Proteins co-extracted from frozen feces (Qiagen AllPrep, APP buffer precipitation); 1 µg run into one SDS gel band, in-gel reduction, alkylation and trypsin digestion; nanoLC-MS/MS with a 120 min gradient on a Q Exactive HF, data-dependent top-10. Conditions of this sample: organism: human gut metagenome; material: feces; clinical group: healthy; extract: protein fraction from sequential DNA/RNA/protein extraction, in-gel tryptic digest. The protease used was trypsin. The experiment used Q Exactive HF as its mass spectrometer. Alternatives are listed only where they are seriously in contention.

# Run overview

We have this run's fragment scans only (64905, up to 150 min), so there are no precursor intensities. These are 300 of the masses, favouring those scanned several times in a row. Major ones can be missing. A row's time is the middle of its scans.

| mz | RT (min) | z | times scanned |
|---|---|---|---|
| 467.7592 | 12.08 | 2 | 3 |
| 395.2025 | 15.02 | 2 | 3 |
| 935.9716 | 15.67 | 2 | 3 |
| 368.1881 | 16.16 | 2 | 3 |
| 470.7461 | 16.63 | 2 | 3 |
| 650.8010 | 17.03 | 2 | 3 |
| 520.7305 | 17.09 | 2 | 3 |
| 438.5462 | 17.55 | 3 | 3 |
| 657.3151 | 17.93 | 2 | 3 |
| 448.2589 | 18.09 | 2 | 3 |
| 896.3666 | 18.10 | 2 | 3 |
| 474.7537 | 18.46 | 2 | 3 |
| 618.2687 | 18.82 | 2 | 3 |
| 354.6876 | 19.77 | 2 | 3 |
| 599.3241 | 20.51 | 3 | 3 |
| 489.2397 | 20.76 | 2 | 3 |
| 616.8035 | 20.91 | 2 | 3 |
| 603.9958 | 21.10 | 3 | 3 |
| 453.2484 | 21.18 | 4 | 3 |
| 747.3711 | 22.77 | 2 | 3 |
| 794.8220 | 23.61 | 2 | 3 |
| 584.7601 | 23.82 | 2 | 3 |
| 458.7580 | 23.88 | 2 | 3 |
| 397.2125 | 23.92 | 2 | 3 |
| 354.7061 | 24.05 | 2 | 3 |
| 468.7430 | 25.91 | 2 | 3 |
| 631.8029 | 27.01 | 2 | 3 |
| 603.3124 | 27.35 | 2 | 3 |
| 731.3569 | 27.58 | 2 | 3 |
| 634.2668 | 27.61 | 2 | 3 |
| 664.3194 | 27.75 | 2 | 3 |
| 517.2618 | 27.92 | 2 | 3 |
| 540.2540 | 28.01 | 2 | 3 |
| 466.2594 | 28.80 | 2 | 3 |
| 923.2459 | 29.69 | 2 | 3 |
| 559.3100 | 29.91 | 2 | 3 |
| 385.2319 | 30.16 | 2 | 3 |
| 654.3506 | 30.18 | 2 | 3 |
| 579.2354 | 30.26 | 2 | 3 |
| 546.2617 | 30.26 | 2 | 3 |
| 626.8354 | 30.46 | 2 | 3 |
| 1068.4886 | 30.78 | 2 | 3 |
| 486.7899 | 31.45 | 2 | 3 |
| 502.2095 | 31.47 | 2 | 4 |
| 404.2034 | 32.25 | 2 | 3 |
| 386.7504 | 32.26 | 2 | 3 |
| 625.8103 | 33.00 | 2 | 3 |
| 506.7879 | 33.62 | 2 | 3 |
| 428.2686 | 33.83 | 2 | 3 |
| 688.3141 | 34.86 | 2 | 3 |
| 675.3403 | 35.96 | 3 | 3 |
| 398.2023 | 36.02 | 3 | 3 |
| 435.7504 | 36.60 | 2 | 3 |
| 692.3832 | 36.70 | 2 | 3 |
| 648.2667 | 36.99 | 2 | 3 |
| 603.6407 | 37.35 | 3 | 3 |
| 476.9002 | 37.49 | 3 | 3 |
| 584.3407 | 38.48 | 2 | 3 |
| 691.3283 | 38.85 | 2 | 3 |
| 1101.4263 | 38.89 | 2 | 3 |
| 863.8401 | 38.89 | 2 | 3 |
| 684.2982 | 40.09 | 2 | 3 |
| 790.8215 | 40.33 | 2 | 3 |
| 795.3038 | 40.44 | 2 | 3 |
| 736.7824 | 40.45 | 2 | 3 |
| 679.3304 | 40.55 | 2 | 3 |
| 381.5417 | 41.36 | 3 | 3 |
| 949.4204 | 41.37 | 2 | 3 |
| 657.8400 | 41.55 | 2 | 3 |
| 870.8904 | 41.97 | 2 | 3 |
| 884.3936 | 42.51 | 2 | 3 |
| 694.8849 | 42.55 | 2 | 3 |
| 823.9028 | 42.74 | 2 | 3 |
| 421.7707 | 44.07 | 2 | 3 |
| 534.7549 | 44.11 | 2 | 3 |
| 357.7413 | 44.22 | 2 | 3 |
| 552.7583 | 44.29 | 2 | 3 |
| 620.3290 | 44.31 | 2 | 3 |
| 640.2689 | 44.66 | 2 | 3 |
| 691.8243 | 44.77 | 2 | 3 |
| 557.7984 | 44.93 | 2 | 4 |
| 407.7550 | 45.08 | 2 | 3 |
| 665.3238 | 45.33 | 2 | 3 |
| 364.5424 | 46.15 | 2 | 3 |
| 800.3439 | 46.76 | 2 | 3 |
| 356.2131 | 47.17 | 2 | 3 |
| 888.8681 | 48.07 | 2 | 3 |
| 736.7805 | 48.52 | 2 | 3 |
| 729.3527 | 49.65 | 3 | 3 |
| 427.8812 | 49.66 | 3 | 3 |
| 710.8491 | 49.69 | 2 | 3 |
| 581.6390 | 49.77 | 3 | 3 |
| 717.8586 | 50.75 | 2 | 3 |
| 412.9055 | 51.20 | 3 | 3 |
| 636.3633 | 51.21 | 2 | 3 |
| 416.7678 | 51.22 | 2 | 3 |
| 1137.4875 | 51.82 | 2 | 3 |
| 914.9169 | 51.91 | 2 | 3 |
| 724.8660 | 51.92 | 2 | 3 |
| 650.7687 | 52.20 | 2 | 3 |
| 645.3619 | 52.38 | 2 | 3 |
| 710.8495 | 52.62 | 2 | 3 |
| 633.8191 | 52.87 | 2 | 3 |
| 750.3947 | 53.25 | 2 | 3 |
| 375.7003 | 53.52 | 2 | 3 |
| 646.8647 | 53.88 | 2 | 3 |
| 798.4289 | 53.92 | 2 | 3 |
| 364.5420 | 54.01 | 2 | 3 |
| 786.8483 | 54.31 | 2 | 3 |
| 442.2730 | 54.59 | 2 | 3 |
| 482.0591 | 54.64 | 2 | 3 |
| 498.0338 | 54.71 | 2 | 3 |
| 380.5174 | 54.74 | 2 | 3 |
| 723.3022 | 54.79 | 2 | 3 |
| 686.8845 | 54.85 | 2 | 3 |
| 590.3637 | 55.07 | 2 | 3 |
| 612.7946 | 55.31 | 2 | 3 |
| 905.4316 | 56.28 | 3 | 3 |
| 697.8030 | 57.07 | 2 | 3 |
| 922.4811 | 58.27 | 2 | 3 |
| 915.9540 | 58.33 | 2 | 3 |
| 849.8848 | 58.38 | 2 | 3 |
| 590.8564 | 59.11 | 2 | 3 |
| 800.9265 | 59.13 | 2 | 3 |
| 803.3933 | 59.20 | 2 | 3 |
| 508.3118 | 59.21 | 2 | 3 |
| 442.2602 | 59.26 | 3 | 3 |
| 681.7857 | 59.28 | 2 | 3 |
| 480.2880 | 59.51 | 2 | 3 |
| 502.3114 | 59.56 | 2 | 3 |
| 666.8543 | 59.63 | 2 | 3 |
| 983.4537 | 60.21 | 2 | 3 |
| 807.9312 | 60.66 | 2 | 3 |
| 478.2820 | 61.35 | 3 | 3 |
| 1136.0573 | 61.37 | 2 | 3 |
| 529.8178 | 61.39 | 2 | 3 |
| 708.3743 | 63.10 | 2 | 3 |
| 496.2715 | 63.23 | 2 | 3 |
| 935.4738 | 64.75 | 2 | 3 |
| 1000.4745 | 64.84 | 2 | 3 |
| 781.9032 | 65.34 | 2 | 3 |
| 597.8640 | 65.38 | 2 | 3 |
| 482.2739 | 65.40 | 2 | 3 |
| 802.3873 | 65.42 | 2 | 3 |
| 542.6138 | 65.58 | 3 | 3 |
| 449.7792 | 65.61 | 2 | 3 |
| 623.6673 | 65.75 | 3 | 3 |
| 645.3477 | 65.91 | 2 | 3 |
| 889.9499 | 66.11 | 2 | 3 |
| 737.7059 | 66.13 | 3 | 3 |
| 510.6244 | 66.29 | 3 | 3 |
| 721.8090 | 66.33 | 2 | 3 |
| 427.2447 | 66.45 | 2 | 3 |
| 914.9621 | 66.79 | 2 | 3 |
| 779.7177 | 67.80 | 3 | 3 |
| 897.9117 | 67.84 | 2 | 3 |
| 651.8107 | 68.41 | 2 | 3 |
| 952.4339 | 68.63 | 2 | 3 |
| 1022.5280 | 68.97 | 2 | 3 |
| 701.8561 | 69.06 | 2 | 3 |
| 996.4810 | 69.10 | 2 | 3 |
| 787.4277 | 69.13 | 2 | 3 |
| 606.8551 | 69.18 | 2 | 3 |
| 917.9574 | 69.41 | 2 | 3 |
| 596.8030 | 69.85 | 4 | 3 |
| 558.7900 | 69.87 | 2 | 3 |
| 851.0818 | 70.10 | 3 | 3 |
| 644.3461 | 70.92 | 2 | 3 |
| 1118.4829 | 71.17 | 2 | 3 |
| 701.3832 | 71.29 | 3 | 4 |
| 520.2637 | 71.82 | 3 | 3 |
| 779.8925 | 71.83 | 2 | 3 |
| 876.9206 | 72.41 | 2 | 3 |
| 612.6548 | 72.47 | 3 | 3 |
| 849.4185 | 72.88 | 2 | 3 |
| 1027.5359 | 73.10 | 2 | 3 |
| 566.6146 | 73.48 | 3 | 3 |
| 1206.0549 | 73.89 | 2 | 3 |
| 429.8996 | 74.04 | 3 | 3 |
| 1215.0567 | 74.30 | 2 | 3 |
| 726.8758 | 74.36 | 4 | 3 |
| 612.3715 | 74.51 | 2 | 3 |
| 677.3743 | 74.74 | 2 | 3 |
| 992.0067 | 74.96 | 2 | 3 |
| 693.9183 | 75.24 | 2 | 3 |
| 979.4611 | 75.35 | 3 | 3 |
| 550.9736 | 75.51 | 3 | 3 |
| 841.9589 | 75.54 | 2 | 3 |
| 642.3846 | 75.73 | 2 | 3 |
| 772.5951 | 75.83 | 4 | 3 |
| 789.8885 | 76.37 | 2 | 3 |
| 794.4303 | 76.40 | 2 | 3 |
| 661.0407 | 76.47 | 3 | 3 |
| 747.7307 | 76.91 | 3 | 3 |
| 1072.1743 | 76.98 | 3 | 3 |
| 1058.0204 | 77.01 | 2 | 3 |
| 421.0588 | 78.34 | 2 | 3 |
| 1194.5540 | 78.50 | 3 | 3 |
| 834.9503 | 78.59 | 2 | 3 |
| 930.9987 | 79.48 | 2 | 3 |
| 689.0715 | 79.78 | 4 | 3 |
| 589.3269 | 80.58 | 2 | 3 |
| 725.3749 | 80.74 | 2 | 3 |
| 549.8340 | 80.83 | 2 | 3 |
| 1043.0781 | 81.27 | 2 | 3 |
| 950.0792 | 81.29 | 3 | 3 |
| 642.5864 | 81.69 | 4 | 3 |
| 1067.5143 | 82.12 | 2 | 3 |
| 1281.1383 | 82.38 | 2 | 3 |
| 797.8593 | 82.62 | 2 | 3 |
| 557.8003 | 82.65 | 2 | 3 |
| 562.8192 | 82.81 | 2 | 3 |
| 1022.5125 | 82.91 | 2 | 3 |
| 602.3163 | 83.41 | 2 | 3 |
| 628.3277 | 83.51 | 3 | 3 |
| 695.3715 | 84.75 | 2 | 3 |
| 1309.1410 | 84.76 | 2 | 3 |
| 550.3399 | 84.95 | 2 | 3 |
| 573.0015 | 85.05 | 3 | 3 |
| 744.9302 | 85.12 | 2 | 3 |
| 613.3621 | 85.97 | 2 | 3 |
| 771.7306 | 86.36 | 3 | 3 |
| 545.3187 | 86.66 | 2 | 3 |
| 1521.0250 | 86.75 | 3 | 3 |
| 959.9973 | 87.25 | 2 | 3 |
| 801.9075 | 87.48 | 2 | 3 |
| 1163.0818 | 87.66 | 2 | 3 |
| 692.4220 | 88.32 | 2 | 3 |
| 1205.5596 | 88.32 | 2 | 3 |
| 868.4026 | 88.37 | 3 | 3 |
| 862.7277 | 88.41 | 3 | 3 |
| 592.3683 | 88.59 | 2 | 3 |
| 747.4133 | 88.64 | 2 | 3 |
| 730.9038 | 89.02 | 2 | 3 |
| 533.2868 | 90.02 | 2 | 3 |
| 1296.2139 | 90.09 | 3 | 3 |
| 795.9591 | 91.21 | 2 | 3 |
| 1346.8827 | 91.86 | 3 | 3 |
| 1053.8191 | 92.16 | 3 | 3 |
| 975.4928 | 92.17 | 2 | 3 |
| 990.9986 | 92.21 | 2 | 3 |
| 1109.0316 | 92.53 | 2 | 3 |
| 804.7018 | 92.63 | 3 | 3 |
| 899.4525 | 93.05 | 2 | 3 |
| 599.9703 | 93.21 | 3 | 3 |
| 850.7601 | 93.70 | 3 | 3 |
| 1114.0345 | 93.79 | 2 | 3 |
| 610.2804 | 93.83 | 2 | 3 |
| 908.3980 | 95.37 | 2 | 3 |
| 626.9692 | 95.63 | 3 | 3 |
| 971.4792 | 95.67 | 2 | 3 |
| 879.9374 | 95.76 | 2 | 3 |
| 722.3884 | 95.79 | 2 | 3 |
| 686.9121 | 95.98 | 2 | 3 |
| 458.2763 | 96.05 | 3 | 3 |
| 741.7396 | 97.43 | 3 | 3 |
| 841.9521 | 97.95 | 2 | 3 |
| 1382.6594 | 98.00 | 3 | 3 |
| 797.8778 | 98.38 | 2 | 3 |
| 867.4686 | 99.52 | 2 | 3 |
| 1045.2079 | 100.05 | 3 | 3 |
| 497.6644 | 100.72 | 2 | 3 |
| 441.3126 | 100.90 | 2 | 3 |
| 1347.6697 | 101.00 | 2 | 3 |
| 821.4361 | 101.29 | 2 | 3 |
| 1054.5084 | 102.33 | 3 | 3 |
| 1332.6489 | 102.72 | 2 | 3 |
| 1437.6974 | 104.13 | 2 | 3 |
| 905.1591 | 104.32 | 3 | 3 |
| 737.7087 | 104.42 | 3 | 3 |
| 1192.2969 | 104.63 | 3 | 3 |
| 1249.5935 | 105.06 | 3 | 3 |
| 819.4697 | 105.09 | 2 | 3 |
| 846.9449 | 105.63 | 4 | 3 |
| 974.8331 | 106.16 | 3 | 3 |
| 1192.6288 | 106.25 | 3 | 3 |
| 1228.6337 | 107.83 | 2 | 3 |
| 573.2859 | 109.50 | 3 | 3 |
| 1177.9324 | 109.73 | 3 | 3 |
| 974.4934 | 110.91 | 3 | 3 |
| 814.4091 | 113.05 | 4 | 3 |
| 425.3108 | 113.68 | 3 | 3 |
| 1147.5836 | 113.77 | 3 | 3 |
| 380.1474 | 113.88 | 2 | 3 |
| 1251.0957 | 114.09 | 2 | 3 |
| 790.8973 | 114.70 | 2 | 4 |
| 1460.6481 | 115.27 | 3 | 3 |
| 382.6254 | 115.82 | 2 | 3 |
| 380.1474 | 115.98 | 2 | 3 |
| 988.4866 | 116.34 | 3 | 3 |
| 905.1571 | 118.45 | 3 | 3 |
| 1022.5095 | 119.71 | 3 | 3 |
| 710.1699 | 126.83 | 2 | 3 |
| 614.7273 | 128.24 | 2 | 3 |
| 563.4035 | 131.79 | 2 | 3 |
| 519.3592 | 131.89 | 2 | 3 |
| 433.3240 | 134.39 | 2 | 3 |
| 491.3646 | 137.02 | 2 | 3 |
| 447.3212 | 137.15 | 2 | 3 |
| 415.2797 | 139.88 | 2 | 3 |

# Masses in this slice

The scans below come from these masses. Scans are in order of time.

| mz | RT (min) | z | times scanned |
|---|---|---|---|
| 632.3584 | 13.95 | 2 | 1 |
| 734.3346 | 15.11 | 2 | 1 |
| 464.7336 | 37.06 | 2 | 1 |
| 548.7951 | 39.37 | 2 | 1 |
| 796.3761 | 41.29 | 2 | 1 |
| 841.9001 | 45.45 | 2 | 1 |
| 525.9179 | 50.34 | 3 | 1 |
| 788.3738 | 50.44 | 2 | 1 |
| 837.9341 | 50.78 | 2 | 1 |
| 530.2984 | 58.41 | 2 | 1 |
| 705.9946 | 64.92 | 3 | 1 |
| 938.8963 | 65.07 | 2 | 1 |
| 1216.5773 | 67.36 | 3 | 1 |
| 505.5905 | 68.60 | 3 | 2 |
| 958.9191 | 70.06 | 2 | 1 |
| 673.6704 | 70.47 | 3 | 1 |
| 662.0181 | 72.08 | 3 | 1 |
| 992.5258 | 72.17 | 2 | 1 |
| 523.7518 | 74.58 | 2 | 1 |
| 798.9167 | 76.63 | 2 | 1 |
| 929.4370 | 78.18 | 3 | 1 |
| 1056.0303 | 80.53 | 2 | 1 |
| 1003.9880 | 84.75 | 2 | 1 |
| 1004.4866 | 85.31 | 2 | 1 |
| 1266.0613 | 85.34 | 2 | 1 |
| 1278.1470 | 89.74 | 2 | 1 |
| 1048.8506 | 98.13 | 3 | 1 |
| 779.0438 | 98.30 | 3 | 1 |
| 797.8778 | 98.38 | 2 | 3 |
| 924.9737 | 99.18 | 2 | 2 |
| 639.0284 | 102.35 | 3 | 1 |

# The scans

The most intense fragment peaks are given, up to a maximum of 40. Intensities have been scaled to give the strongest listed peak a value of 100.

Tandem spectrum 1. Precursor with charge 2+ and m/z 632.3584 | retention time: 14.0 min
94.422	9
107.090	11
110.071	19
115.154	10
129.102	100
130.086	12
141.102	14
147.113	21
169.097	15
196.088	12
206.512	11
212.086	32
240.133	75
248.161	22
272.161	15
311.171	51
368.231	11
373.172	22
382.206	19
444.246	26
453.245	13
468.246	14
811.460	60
Interpreted peaks: 147.11 y1 | 444.25 y4 | 811.46 y8 | 169.10 b2 | 240.13 b3 | 311.17 b4 | 382.21 b5 | 453.25 b6 | 129.10 y1-H2O | 130.09 y1-NH3 | 141.10 a2 | 368.23 internal PAAK
Candidate: PAAAAAPAAKPEAK, confident

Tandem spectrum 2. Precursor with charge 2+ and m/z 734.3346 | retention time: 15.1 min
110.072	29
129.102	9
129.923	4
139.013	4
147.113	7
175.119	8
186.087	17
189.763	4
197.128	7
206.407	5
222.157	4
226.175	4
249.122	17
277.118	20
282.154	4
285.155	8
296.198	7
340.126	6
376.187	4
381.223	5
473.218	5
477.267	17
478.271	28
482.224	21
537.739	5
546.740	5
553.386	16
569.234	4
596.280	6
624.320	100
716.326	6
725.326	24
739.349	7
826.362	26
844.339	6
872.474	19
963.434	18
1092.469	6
Interpreted peaks: 175.12 y1 | 624.32 y5 | 739.35 y6 | 963.43 y8 | 482.22 y8^2+ | 1092.47 y9 | 546.74 y9^2+ | 596.28 y10^2+ | 277.12 b2 | 376.19 b3 | 844.34 b7 | 473.22 y8-H2O^2+ | 537.74 y9-H2O^2+ | 249.12 a2 | 725.33 parent-H2O^2+ | 340.13 internal HSD | 110.07 imm. H
Candidate: EFVEHSDPNHTR, confident

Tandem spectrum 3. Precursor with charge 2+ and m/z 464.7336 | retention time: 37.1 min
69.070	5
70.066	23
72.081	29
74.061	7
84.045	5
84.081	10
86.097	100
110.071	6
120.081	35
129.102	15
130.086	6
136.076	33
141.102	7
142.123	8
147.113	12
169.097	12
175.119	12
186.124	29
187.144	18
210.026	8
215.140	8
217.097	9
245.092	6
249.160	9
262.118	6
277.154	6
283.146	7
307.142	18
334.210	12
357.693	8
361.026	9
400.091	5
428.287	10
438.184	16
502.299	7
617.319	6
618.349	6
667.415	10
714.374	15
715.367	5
Interpreted peaks: 147.11 y1 | 307.14 y2 | 438.18 y3 | 215.14 b2 | 129.10 y1-H2O | 130.09 y1-NH3 | 187.14 a2 | 74.06 imm. T | 84.08 imm. K-NH3 | 86.10 imm. L/I | 136.08 imm. Y
Candidate: ITYIMC[+57.0215]K, fairly confident

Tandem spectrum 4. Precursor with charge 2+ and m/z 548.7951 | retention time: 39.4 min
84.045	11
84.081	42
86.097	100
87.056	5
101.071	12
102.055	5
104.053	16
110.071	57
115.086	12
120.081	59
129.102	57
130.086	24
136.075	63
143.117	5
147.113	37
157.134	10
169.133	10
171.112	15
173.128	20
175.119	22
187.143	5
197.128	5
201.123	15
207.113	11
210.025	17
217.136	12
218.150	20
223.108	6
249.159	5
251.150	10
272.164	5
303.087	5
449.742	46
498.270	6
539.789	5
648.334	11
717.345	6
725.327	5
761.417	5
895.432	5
Interpreted peaks: 147.11 y1 | 218.15 y2 | 648.33 y6 | 761.42 y7 | 449.74 y8^2+ | 498.27 y9^2+ | 129.10 y1-H2O | 130.09 y1-NH3 | 201.12 y2-NH3 | 171.11 a2 | 539.79 parent-H2O^2+ | 251.15 internal HL | 84.08 imm. K-NH3 | 86.10 imm. L/I | 104.05 imm. M | 110.07 imm. H
Candidate: TPHLDALMAK, confident

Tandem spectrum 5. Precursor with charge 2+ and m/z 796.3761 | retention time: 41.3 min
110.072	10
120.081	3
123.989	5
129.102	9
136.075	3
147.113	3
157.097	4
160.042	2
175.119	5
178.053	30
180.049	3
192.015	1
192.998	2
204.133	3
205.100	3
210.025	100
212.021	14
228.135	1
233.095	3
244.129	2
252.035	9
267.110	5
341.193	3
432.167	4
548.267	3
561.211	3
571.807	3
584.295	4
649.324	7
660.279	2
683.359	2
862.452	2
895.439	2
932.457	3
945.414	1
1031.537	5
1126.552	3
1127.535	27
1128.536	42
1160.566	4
Interpreted peaks: 147.11 y1 | 204.13 y2 | 341.19 y3 | 584.30 y5 | 683.36 y6 | 157.10 b2 | 244.13 b3 | 129.10 a2 | 110.07 imm. H | 120.08 imm. F
Candidate: GVSFM[+15.9949]ENQVGWHGK, fairly confident

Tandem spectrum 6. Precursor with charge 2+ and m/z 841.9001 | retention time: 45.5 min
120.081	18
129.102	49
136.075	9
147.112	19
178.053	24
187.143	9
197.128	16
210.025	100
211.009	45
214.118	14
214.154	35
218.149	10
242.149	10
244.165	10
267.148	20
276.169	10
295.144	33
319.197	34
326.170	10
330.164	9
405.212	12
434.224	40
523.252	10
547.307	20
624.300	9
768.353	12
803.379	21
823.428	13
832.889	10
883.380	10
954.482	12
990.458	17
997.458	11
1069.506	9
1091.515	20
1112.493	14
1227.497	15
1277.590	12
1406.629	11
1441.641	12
Interpreted peaks: 147.11 y1 | 768.35 y6 | 883.38 y7 | 1112.49 y9 | 1227.50 y10 | 1441.64 y12 | 242.15 b2 | 129.10 y1-H2O | 326.17 b3-NH3 | 214.15 a2 | 832.89 parent-H2O^2+ | 330.16 internal TLD | 136.08 imm. Y
Candidate: QITLDTQDYTNNEK, fairly confident

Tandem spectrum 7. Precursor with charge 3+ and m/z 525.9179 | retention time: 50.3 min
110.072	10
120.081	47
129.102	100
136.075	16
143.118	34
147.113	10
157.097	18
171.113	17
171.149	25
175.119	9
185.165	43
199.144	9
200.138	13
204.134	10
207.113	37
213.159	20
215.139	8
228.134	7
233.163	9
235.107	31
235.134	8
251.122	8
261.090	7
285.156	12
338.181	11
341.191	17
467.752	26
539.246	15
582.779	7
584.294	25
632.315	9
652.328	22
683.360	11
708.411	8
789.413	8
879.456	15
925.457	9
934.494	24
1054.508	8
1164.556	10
Relative to scan 5, this peptide measures about 16.01 Da lighter. Shared peaks include scan 5's b2, y1, y2, y3, y5 and y6.
Interpreted peaks: 147.11 y1 | 204.13 y2 | 341.19 y3 | 584.29 y5 | 683.36 y6 | 925.46 y8 | 1054.51 y9 | 157.10 b2 | 129.10 a2 | 285.16 internal QVG | 110.07 imm. H | 120.08 imm. F
Candidate: GVSFMENQVGWHGK, confident

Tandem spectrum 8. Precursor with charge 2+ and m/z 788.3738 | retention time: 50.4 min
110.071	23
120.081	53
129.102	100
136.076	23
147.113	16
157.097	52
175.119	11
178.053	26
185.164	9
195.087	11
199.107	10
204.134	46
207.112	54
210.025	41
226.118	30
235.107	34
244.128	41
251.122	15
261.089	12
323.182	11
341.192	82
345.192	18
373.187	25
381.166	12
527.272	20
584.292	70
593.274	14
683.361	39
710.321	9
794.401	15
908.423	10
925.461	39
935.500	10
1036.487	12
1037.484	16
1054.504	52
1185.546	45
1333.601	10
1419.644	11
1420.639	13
The same neutral mass as scan 7, at another charge and at about the same time. The peaks in common include that scan's b2, y1, y2, y3, y5, y6, y8 and y9.
Interpreted peaks: 147.11 y1 | 204.13 y2 | 341.19 y3 | 527.27 y4 | 584.29 y5 | 683.36 y6 | 925.46 y8 | 1054.50 y9 | 1185.55 y10 | 593.27 y10^2+ | 1419.64 y12 | 710.32 y12^2+ | 157.10 b2 | 244.13 b3 | 323.18 y3-H2O | 1036.49 y9-H2O | 1037.48 y9-NH3 | 226.12 b3-H2O | 373.19 b4-H2O | 129.10 a2 | 195.09 internal HG | 207.11 internal SF-CO | 235.11 internal SF | 261.09 internal ME | 381.17 internal GWH | 110.07 imm. H | 120.08 imm. F | 1420.64 y12 isotope
Candidate: GVSFMENQVGWHGK, confident

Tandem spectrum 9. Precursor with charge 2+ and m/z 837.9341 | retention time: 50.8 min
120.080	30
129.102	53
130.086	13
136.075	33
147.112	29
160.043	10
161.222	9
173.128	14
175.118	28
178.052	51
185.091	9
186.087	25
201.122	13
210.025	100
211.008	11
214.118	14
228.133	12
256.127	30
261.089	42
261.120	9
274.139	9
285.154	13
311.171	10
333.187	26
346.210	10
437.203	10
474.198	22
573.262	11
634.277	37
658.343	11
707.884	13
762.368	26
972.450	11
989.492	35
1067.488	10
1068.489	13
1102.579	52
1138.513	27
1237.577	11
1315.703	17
Interpreted peaks: 175.12 y1 | 333.19 y3 | 634.28 y6 | 762.37 y7 | 989.49 y9 | 1102.58 y10 | 1315.70 y12 | 658.34 y12^2+ | 707.88 y13^2+ | 261.09 b2 | 474.20 b4 | 573.26 b5
Candidate: MEVNVLNIKGEDTGR, fairly confident

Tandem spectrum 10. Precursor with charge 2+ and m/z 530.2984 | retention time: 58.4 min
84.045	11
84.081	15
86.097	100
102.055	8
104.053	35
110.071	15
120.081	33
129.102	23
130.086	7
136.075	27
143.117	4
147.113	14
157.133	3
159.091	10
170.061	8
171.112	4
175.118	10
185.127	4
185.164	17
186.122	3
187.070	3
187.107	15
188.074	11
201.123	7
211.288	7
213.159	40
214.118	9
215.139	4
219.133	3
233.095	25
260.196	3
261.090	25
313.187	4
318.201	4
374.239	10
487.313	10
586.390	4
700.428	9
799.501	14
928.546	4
Interpreted peaks: 147.11 y1 | 260.20 y2 | 374.24 y3 | 586.39 y5 | 700.43 y6 | 799.50 y7 | 928.55 y8 | 261.09 b2 | 129.10 y1-H2O | 130.09 y1-NH3 | 233.10 a2 | 185.16 internal VL-CO | 186.12 internal VN-CO | 213.16 internal VL | 214.12 internal VN | 313.19 internal VNV | 84.05 imm. E-H2O | 84.08 imm. K-NH3 | 86.10 imm. L/I | 102.06 imm. E | 104.05 imm. M
Candidate: MEVNVLNIK, confident

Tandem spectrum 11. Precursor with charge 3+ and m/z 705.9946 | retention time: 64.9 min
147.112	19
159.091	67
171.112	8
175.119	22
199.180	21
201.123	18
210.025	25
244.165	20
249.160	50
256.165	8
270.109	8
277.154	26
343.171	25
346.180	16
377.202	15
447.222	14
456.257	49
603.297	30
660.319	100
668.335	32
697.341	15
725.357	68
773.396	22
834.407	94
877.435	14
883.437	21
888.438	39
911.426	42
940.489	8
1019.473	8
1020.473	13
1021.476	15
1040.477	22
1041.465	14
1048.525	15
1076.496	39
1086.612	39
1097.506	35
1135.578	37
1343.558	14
Interpreted peaks: 147.11 y1 | 377.20 y3 | 603.30 y5 | 660.32 y6 | 773.40 y7 | 888.44 y8 | 1019.47 y9 | 1076.50 y10 | 343.17 b3 | 456.26 b4 | 277.15 b5^2+ | 668.34 b6 | 725.36 b7 | 911.43 b8 | 1040.48 b9 | 1097.51 b10 | 1343.56 b12 | 447.22 b8-H2O^2+ | 883.44 a8 | 171.11 internal IG | 270.11 internal PDG | 159.09 imm. W
Candidate: RGEIPDGWEGMDIGPETEK, confident

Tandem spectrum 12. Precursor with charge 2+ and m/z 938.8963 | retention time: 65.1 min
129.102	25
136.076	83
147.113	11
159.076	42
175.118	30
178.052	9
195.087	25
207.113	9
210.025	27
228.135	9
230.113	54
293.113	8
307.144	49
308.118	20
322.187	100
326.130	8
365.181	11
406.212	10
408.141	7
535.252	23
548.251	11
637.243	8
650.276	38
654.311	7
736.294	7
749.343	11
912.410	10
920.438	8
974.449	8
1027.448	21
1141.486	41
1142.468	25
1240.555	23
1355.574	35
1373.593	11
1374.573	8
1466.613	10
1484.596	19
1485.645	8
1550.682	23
Interpreted peaks: 147.11 y1 | 307.14 y2 | 406.21 y3 | 535.25 y4 | 650.28 y5 | 749.34 y6 | 912.41 y7 | 1027.45 y8 | 1141.49 y9 | 1240.56 y10 | 1355.57 y11 | 1484.60 y12 | 159.08 b2 | 230.11 b3 | 637.24 b6 | 129.10 y1-H2O | 1466.61 y12-H2O | 293.11 internal YE | 408.14 internal YED | 136.08 imm. Y
Candidate: TGAYEDVNDYVDEVC[+57.0215]K, confident

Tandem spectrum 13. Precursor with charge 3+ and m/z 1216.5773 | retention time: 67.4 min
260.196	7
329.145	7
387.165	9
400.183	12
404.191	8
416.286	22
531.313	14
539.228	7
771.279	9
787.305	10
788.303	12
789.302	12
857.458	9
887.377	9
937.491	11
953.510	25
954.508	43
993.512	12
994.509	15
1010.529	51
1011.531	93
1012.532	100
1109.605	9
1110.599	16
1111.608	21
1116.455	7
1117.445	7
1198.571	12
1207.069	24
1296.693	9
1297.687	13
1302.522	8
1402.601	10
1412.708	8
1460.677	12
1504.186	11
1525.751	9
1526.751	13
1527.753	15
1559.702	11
Interpreted peaks: none
Candidate: unidentified

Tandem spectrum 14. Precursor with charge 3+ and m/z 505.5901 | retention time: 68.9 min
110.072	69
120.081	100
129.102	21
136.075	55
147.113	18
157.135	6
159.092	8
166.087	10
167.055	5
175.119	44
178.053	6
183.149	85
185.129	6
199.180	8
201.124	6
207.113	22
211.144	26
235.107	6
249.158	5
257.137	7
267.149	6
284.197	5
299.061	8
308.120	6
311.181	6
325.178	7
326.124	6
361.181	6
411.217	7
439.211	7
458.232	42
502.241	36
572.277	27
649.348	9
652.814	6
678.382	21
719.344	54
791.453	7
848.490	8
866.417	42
Interpreted peaks: 175.12 y1 | 361.18 y3 | 458.23 y4 | 572.28 y5 | 719.34 y6 | 866.42 y7 | 502.24 y8^2+ | 652.81 y11^2+ | 211.14 b2 | 649.35 b6 | 325.18 b6^2+ | 183.15 a2 | 284.20 internal LIG | 439.21 internal IGMH | 110.07 imm. H | 120.08 imm. F
Candidate: PLIGMHFFNPADR, confident

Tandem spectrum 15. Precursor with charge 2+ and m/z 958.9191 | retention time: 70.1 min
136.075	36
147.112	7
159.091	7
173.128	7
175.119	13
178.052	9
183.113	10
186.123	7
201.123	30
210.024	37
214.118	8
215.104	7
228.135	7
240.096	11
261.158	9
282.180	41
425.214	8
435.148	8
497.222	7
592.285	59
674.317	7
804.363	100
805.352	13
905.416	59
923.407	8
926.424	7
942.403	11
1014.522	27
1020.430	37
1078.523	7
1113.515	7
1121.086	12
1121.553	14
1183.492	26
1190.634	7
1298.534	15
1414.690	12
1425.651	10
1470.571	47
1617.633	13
Interpreted peaks: 175.12 y1 | 592.29 y5 | 804.36 y7 | 905.42 y8 | 1020.43 y9 | 1183.49 y10 | 1298.53 y11 | 1470.57 y13 | 1617.63 y14 | 201.12 b2 | 183.11 b2-H2O | 282.18 b3-H2O | 173.13 a2 | 435.15 internal FGDD | 136.08 imm. Y
Candidate: LSVFGDDYDTPDGSC[+57.0215]IR, confident

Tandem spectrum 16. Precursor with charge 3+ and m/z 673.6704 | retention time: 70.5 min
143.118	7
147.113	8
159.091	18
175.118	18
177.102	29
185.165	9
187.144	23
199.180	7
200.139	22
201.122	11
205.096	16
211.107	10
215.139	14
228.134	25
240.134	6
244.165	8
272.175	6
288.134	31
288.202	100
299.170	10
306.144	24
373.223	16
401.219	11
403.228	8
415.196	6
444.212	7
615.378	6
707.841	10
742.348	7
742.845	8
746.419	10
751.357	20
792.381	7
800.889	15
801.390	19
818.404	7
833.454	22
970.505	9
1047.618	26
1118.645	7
Interpreted peaks: 175.12 y1 | 288.20 y2 | 403.23 y3 | 615.38 y5 | 746.42 y6 | 833.45 y7 | 970.51 y8 | 707.84 y13^2+ | 751.36 y14^2+ | 800.89 y15^2+ | 205.10 b2 | 306.14 b3 | 742.35 y14-H2O^2+ | 742.85 y14-NH3^2+ | 792.38 y15-NH3^2+ | 288.13 b3-H2O | 401.22 b4-H2O | 177.10 a2 | 187.14 internal TI-CO | 215.14 internal TI | 801.39 y15^2+ isotope
Candidate: GFTIVSGGTDNHSMLVDLR, confident

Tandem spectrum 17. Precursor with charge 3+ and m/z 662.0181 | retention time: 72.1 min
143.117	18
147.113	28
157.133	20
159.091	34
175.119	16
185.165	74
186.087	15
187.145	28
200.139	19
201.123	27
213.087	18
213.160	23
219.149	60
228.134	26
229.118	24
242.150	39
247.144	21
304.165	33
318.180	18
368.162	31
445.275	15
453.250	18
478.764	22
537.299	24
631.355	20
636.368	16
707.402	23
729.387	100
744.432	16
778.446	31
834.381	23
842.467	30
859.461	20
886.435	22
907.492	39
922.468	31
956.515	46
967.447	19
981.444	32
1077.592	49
Interpreted peaks: 147.11 y1 | 445.28 y4 | 631.36 y5 | 744.43 y6 | 859.46 y7 | 956.52 y8 | 478.76 y8^2+ | 886.44 y15^2+ | 213.16 b2 | 537.30 b5-H2O | 185.17 a2 | 159.09 imm. W
Candidate: VINLDKESEPDIWNAIK, fairly confident

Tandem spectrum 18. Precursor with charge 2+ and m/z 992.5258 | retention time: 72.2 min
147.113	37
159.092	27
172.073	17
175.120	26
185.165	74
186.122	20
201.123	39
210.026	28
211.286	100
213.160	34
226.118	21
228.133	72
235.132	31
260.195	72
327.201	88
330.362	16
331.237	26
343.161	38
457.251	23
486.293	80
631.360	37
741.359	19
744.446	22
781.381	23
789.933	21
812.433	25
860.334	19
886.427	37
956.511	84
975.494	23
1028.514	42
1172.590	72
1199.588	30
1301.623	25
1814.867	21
Same neutral mass as scan 17, in a different charge state and at about the same time. Shared peaks include that scan's b2, y1, y5, y6 and y8.
Interpreted peaks: 147.11 y1 | 260.20 y2 | 331.24 y3 | 631.36 y5 | 744.45 y6 | 956.51 y8 | 1172.59 y10 | 1301.62 y11 | 213.16 b2 | 327.20 b3 | 1028.51 b9 | 185.17 a2 | 228.13 internal IN | 343.16 internal NLD | 159.09 imm. W
Candidate: VINLDKESEPDIWNAIK, confident

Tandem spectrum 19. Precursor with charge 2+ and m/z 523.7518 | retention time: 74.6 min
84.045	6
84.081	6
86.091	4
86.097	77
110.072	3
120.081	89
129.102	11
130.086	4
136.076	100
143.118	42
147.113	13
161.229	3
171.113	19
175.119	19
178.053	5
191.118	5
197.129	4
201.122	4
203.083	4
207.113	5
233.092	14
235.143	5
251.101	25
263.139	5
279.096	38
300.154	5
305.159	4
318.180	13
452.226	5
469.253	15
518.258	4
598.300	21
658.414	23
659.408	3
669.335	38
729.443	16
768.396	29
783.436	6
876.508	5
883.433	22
Interpreted peaks: 175.12 y1 | 469.25 y3 | 598.30 y4 | 669.34 y5 | 768.40 y6 | 883.43 y7 | 279.10 b2 | 305.16 y2-NH3 | 452.23 y3-NH3 | 251.10 a2 | 143.12 internal VA-CO | 171.11 internal VA | 300.15 internal VAE | 84.05 imm. E-H2O | 120.08 imm. F | 136.08 imm. Y
Candidate: YDVAEFFR, confident

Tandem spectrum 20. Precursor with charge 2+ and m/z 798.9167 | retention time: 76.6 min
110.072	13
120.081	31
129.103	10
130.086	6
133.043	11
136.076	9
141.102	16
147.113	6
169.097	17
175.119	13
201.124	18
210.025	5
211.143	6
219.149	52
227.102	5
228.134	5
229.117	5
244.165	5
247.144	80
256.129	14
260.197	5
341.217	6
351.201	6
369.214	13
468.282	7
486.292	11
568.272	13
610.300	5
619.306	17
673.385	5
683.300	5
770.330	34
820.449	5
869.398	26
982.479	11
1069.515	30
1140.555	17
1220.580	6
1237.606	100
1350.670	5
Interpreted peaks: 175.12 y1 | 568.27 y4 | 683.30 y5 | 770.33 y6 | 869.40 y7 | 982.48 y8 | 1069.52 y9 | 1140.56 y10 | 1237.61 y11 | 619.31 y11^2+ | 247.14 b2 | 1220.58 y11-NH3 | 610.30 y11-H2O^2+ | 219.15 a2 | 141.10 internal PA-CO | 169.10 internal PA | 201.12 internal SL | 211.14 internal IP | 256.13 internal PAS | 369.21 internal IPAS | 468.28 internal PASLV | 120.08 imm. F | 136.08 imm. Y
Candidate: VFIPASLVSDSYE[+14.0157]R, fairly confident

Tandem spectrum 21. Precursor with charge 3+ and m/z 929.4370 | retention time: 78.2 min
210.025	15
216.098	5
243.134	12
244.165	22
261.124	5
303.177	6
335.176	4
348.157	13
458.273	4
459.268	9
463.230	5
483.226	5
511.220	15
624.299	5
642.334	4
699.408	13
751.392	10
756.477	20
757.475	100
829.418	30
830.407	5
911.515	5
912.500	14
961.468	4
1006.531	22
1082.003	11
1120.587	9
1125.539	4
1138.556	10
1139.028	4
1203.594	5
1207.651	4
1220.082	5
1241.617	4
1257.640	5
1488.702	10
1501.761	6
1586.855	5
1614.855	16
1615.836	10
Interpreted peaks: 335.18 y3 | 463.23 y4 | 1006.53 y9 | 1120.59 y10 | 1257.64 y11 | 1488.70 y13 | 1082.00 y19^2+ | 1138.56 y20^2+ | 1220.08 y21^2+ | 348.16 b3 | 511.22 b4 | 624.30 b5 | 261.12 y2-NH3 | 483.23 a4
Candidate: SPYYINQADFVAC[+57.0215]HNPAYVIQGMK, fairly confident

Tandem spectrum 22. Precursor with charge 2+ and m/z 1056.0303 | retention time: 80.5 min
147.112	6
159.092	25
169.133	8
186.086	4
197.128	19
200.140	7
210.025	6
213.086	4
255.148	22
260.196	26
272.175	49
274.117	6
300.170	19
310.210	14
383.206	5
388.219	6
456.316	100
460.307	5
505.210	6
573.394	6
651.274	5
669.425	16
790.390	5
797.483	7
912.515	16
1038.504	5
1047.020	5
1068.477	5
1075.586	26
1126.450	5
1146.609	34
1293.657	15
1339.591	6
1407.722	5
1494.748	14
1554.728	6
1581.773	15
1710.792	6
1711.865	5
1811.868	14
Interpreted peaks: 147.11 y1 | 260.20 y2 | 456.32 y4 | 669.43 y7 | 797.48 y8 | 912.52 y9 | 1075.59 y10 | 1146.61 y11 | 1407.72 y13 | 1494.75 y14 | 1581.77 y15 | 1811.87 y17 | 300.17 b2 | 383.21 b3-H2O | 272.18 a2 | 1047.02 parent-H2O^2+ | 169.13 internal VP-CO | 186.09 internal QG | 197.13 internal VP | 310.21 internal PVL | 159.09 imm. W
Candidate: WLTESSNFAYDQGGVPVLK, confident

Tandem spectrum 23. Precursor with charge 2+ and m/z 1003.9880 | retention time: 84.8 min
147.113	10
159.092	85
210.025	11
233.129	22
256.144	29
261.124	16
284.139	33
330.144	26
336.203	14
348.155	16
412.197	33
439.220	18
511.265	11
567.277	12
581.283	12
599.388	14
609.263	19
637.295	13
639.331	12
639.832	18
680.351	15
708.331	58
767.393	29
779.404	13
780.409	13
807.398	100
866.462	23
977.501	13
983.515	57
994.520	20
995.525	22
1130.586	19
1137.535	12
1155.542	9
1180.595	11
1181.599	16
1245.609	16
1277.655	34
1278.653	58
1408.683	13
Interpreted peaks: 599.39 y5 | 983.52 y9 | 1130.59 y10 | 1245.61 y11 | 1408.68 y12
Candidate: ELLNEYDFPGDDTPIIR, fairly confident

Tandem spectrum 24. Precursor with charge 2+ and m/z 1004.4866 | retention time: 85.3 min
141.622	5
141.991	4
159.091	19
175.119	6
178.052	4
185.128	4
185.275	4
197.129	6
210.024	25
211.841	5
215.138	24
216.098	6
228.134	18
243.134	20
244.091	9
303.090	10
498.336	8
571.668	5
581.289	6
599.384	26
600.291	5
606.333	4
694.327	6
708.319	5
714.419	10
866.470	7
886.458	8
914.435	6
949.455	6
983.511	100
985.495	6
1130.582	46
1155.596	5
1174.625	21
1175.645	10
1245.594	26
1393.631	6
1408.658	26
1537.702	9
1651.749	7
Interpreted peaks: 175.12 y1 | 498.34 y4 | 599.38 y5 | 714.42 y6 | 886.46 y8 | 983.51 y9 | 1130.58 y10 | 1245.59 y11 | 1408.66 y12 | 1537.70 y13 | 1651.75 y14 | 243.13 b2 | 581.29 b5-H2O | 215.14 a2 | 216.10 internal NE-CO | 228.13 internal LN | 244.09 internal NE
Candidate: ELLNEYDFPGDDTPIIR as its M+1 isotope, confident

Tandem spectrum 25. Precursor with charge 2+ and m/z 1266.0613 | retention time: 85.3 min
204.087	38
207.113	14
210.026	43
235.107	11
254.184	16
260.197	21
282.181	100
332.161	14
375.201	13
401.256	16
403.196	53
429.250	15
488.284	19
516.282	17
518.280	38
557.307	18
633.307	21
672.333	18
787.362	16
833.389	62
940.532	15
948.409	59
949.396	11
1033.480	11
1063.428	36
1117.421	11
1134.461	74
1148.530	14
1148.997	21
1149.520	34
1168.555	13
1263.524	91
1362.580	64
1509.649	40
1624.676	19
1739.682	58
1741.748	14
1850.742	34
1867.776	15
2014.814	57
Interpreted peaks: 260.20 y2 | 518.28 y4 | 633.31 y5 | 833.39 y7 | 948.41 y8 | 1063.43 y9 | 1134.46 y10 | 1263.52 y11 | 1362.58 y12 | 1509.65 y13 | 1624.68 y14 | 1739.68 y15 | 1867.78 y16 | 2014.81 y17 | 1148.53 y20^2+ | 235.11 b2 | 332.16 b3 | 403.20 b4 | 516.28 b5 | 1850.74 y16-NH3 | 207.11 a2 | 375.20 a4 | 488.28 a5 | 282.18 internal PAI | 429.25 internal PAIF | 557.31 internal PAIFQ | 672.33 internal PAIFQD
Candidate: YAPAIFQDDFVEADDAEDEEIK as its M+1 isotope, confident

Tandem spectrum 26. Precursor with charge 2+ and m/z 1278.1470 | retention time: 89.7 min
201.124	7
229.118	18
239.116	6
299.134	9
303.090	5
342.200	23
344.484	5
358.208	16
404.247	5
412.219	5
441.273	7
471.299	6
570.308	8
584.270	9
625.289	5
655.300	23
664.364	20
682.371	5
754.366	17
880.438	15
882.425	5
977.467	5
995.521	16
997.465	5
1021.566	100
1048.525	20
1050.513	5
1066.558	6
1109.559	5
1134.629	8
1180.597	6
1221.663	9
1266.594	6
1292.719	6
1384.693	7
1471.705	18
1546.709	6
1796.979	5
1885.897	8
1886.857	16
Interpreted peaks: 404.25 y4 | 880.44 y8 | 1109.56 y10 | 1180.60 y11 | 1384.69 y13 | 1471.71 y14 | 1885.90 y19 | 229.12 b2 | 342.20 b3 | 441.27 b4 | 570.31 b5 | 1048.53 y21-H2O^2+ | 995.52 b10-NH3 | 1066.56 b11-NH3 | 201.12 a2
Candidate: DLLVEVGTNAASGFATQYQNAGTVK as its M+1 isotope, fairly confident

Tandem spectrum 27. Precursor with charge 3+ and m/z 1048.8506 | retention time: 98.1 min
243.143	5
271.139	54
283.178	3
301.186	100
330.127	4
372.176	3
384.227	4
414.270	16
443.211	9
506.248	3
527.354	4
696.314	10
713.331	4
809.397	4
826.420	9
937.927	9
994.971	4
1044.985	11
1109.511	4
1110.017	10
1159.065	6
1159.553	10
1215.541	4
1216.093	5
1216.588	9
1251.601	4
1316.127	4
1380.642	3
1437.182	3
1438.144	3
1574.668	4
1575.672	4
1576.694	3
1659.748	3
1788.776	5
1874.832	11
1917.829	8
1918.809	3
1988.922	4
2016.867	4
Interpreted peaks: 301.19 y3 | 414.27 y4 | 527.35 y5 | 1874.83 y19 | 937.93 y19^2+ | 1044.99 y21^2+ | 1109.51 y22^2+ | 1159.07 y23^2+ | 271.14 b3 | 384.23 b4 | 826.42 b8 | 1215.54 b24^2+ | 283.18 y3-H2O | 696.31 b7-NH3 | 809.40 b8-NH3 | 243.14 a3 | 330.13 internal EEA | 372.18 internal IEE | 443.21 internal IEEA | 1110.02 y22^2+ isotope
Candidate: NGVIEEALVETIGC[+57.0215]SGMTHSAAMAGEILPGK as its M+2 isotope, fairly confident

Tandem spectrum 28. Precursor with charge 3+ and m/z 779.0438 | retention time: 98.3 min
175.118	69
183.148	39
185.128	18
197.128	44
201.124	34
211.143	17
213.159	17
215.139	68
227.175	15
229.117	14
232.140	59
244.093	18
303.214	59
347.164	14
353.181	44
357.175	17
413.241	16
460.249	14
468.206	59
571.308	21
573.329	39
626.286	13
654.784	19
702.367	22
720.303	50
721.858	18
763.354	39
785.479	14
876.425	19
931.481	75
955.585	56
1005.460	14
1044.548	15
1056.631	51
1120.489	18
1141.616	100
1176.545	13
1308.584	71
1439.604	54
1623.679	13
Interpreted peaks: 175.12 y1 | 303.21 y2 | 763.35 y6 | 876.43 y7 | 1005.46 y8 | 1120.49 y9 | 626.29 y10^2+ | 1308.58 y11 | 654.78 y11^2+ | 1439.60 y12 | 720.30 y12^2+ | 353.18 b3-H2O | 468.21 b4-H2O | 215.14 a2 | 185.13 internal IA | 201.12 internal LS | 227.18 internal II | 229.12 internal DI | 244.09 internal QD | 357.18 internal LQD | 413.24 internal DIIA
Candidate: ELQDIIAIMGMDELSEEDKR, fairly confident

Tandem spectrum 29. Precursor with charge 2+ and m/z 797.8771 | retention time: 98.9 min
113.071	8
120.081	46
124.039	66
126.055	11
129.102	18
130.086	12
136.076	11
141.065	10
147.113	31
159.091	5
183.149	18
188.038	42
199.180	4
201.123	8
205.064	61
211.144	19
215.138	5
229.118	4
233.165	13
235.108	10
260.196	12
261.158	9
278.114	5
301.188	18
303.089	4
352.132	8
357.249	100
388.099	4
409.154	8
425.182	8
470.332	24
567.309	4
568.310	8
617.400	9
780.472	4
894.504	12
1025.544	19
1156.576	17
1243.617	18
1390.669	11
Interpreted peaks: 147.11 y1 | 260.20 y2 | 357.25 y3 | 470.33 y4 | 617.40 y5 | 894.50 y7 | 1025.54 y8 | 1156.58 y9 | 1243.62 y10 | 205.06 b2 | 352.13 b3 | 129.10 y1-H2O | 130.09 y1-NH3 | 141.07 b2-CH4SO | 183.15 internal LP-CO | 211.14 internal LP | 233.17 internal FL-CO | 235.11 internal FS | 261.16 internal FL | 278.11 internal NY | 409.15 internal MNY | 425.18 internal NYF | 120.08 imm. F | 136.08 imm. Y
Candidate: GM[+15.9949]FSMMNYFLPLK, confident

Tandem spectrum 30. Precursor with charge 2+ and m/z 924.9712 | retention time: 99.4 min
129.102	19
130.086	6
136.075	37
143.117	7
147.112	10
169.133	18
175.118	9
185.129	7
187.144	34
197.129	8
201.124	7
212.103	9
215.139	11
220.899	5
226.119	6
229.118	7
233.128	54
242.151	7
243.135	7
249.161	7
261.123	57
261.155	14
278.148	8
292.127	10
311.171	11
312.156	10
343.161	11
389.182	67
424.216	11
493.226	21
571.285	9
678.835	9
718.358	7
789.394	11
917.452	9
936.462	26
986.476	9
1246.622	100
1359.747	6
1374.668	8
Interpreted peaks: 147.11 y1 | 261.16 y2 | 424.22 y3 | 571.29 y4 | 718.36 y5 | 789.39 y6 | 936.46 y7 | 1246.62 y10 | 1374.67 y11 | 215.14 b2 | 129.10 y1-H2O | 130.09 y1-NH3 | 197.13 b2-H2O | 187.14 a2 | 212.10 internal PN | 226.12 internal QP | 233.13 internal PY-CO | 261.12 internal PY | 292.13 internal YQ | 311.17 internal PNV | 389.18 internal PYQ | 136.08 imm. Y
Candidate: TIPYQPNVFAFFYNK, confident

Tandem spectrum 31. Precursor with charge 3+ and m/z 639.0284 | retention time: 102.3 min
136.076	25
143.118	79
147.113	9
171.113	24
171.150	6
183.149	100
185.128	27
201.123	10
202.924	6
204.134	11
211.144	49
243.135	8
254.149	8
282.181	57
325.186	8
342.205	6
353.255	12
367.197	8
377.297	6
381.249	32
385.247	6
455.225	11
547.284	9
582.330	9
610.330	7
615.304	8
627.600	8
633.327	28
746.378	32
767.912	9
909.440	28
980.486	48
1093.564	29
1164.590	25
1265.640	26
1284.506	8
Interpreted peaks: 147.11 y1 | 204.13 y2 | 367.20 y3 | 746.38 y6 | 909.44 y7 | 455.23 y7^2+ | 980.49 y8 | 1093.56 y9 | 547.28 y9^2+ | 1164.59 y10 | 1265.64 y11 | 633.33 y11^2+ | 767.91 y14^2+ | 171.11 b2 | 381.25 b4 | 143.12 a2 | 353.26 a4 | 183.15 internal IP-CO | 185.13 internal LA | 201.12 internal VT | 211.14 internal IP | 243.14 internal EL | 282.18 internal PLA | 136.08 imm. Y
Candidate: GIPLAVVTAIAYHELYGK, confident

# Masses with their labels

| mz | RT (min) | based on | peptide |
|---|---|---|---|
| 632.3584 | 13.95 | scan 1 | PAAAAAPAAKPEAK |
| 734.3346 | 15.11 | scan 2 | EFVEHSDPNHTR |
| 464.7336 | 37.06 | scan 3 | ITYIMC[+57.0215]K |
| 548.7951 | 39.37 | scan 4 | TPHLDALMAK |
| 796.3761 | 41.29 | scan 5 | GVSFM[+15.9949]ENQVGWHGK |
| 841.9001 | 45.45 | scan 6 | QITLDTQDYTNNEK |
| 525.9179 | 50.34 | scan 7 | GVSFMENQVGWHGK |
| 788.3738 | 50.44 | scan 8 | GVSFMENQVGWHGK |
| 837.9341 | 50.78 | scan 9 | MEVNVLNIKGEDTGR |
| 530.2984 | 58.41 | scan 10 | MEVNVLNIK |
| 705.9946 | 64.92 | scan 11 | RGEIPDGWEGMDIGPETEK |
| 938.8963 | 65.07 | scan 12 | TGAYEDVNDYVDEVC[+57.0215]K |
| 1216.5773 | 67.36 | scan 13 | unknown |
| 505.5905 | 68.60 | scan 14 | PLIGMHFFNPADR |
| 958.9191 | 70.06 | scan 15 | LSVFGDDYDTPDGSC[+57.0215]IR |
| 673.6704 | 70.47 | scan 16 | GFTIVSGGTDNHSMLVDLR |
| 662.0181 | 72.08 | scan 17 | VINLDKESEPDIWNAIK |
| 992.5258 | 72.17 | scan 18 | VINLDKESEPDIWNAIK |
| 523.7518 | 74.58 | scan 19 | YDVAEFFR |
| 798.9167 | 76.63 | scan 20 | VFIPASLVSDSYE[+14.0157]R |
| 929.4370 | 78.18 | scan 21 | SPYYINQADFVAC[+57.0215]HNPAYVIQGMK |
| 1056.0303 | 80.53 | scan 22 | WLTESSNFAYDQGGVPVLK |
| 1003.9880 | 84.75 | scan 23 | ELLNEYDFPGDDTPIIR |
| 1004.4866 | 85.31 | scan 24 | ELLNEYDFPGDDTPIIR as its M+1 isotope |
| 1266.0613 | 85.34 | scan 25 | YAPAIFQDDFVEADDAEDEEIK as its M+1 isotope |
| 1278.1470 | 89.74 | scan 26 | DLLVEVGTNAASGFATQYQNAGTVK as its M+1 isotope |
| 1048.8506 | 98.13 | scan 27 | NGVIEEALVETIGC[+57.0215]SGMTHSAAMAGEILPGK as its M+2 isotope |
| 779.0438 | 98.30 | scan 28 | ELQDIIAIMGMDELSEEDKR |
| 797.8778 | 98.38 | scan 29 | GM[+15.9949]FSMMNYFLPLK |
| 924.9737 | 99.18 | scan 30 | TIPYQPNVFAFFYNK |
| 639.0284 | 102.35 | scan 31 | GIPLAVVTAIAYHELYGK |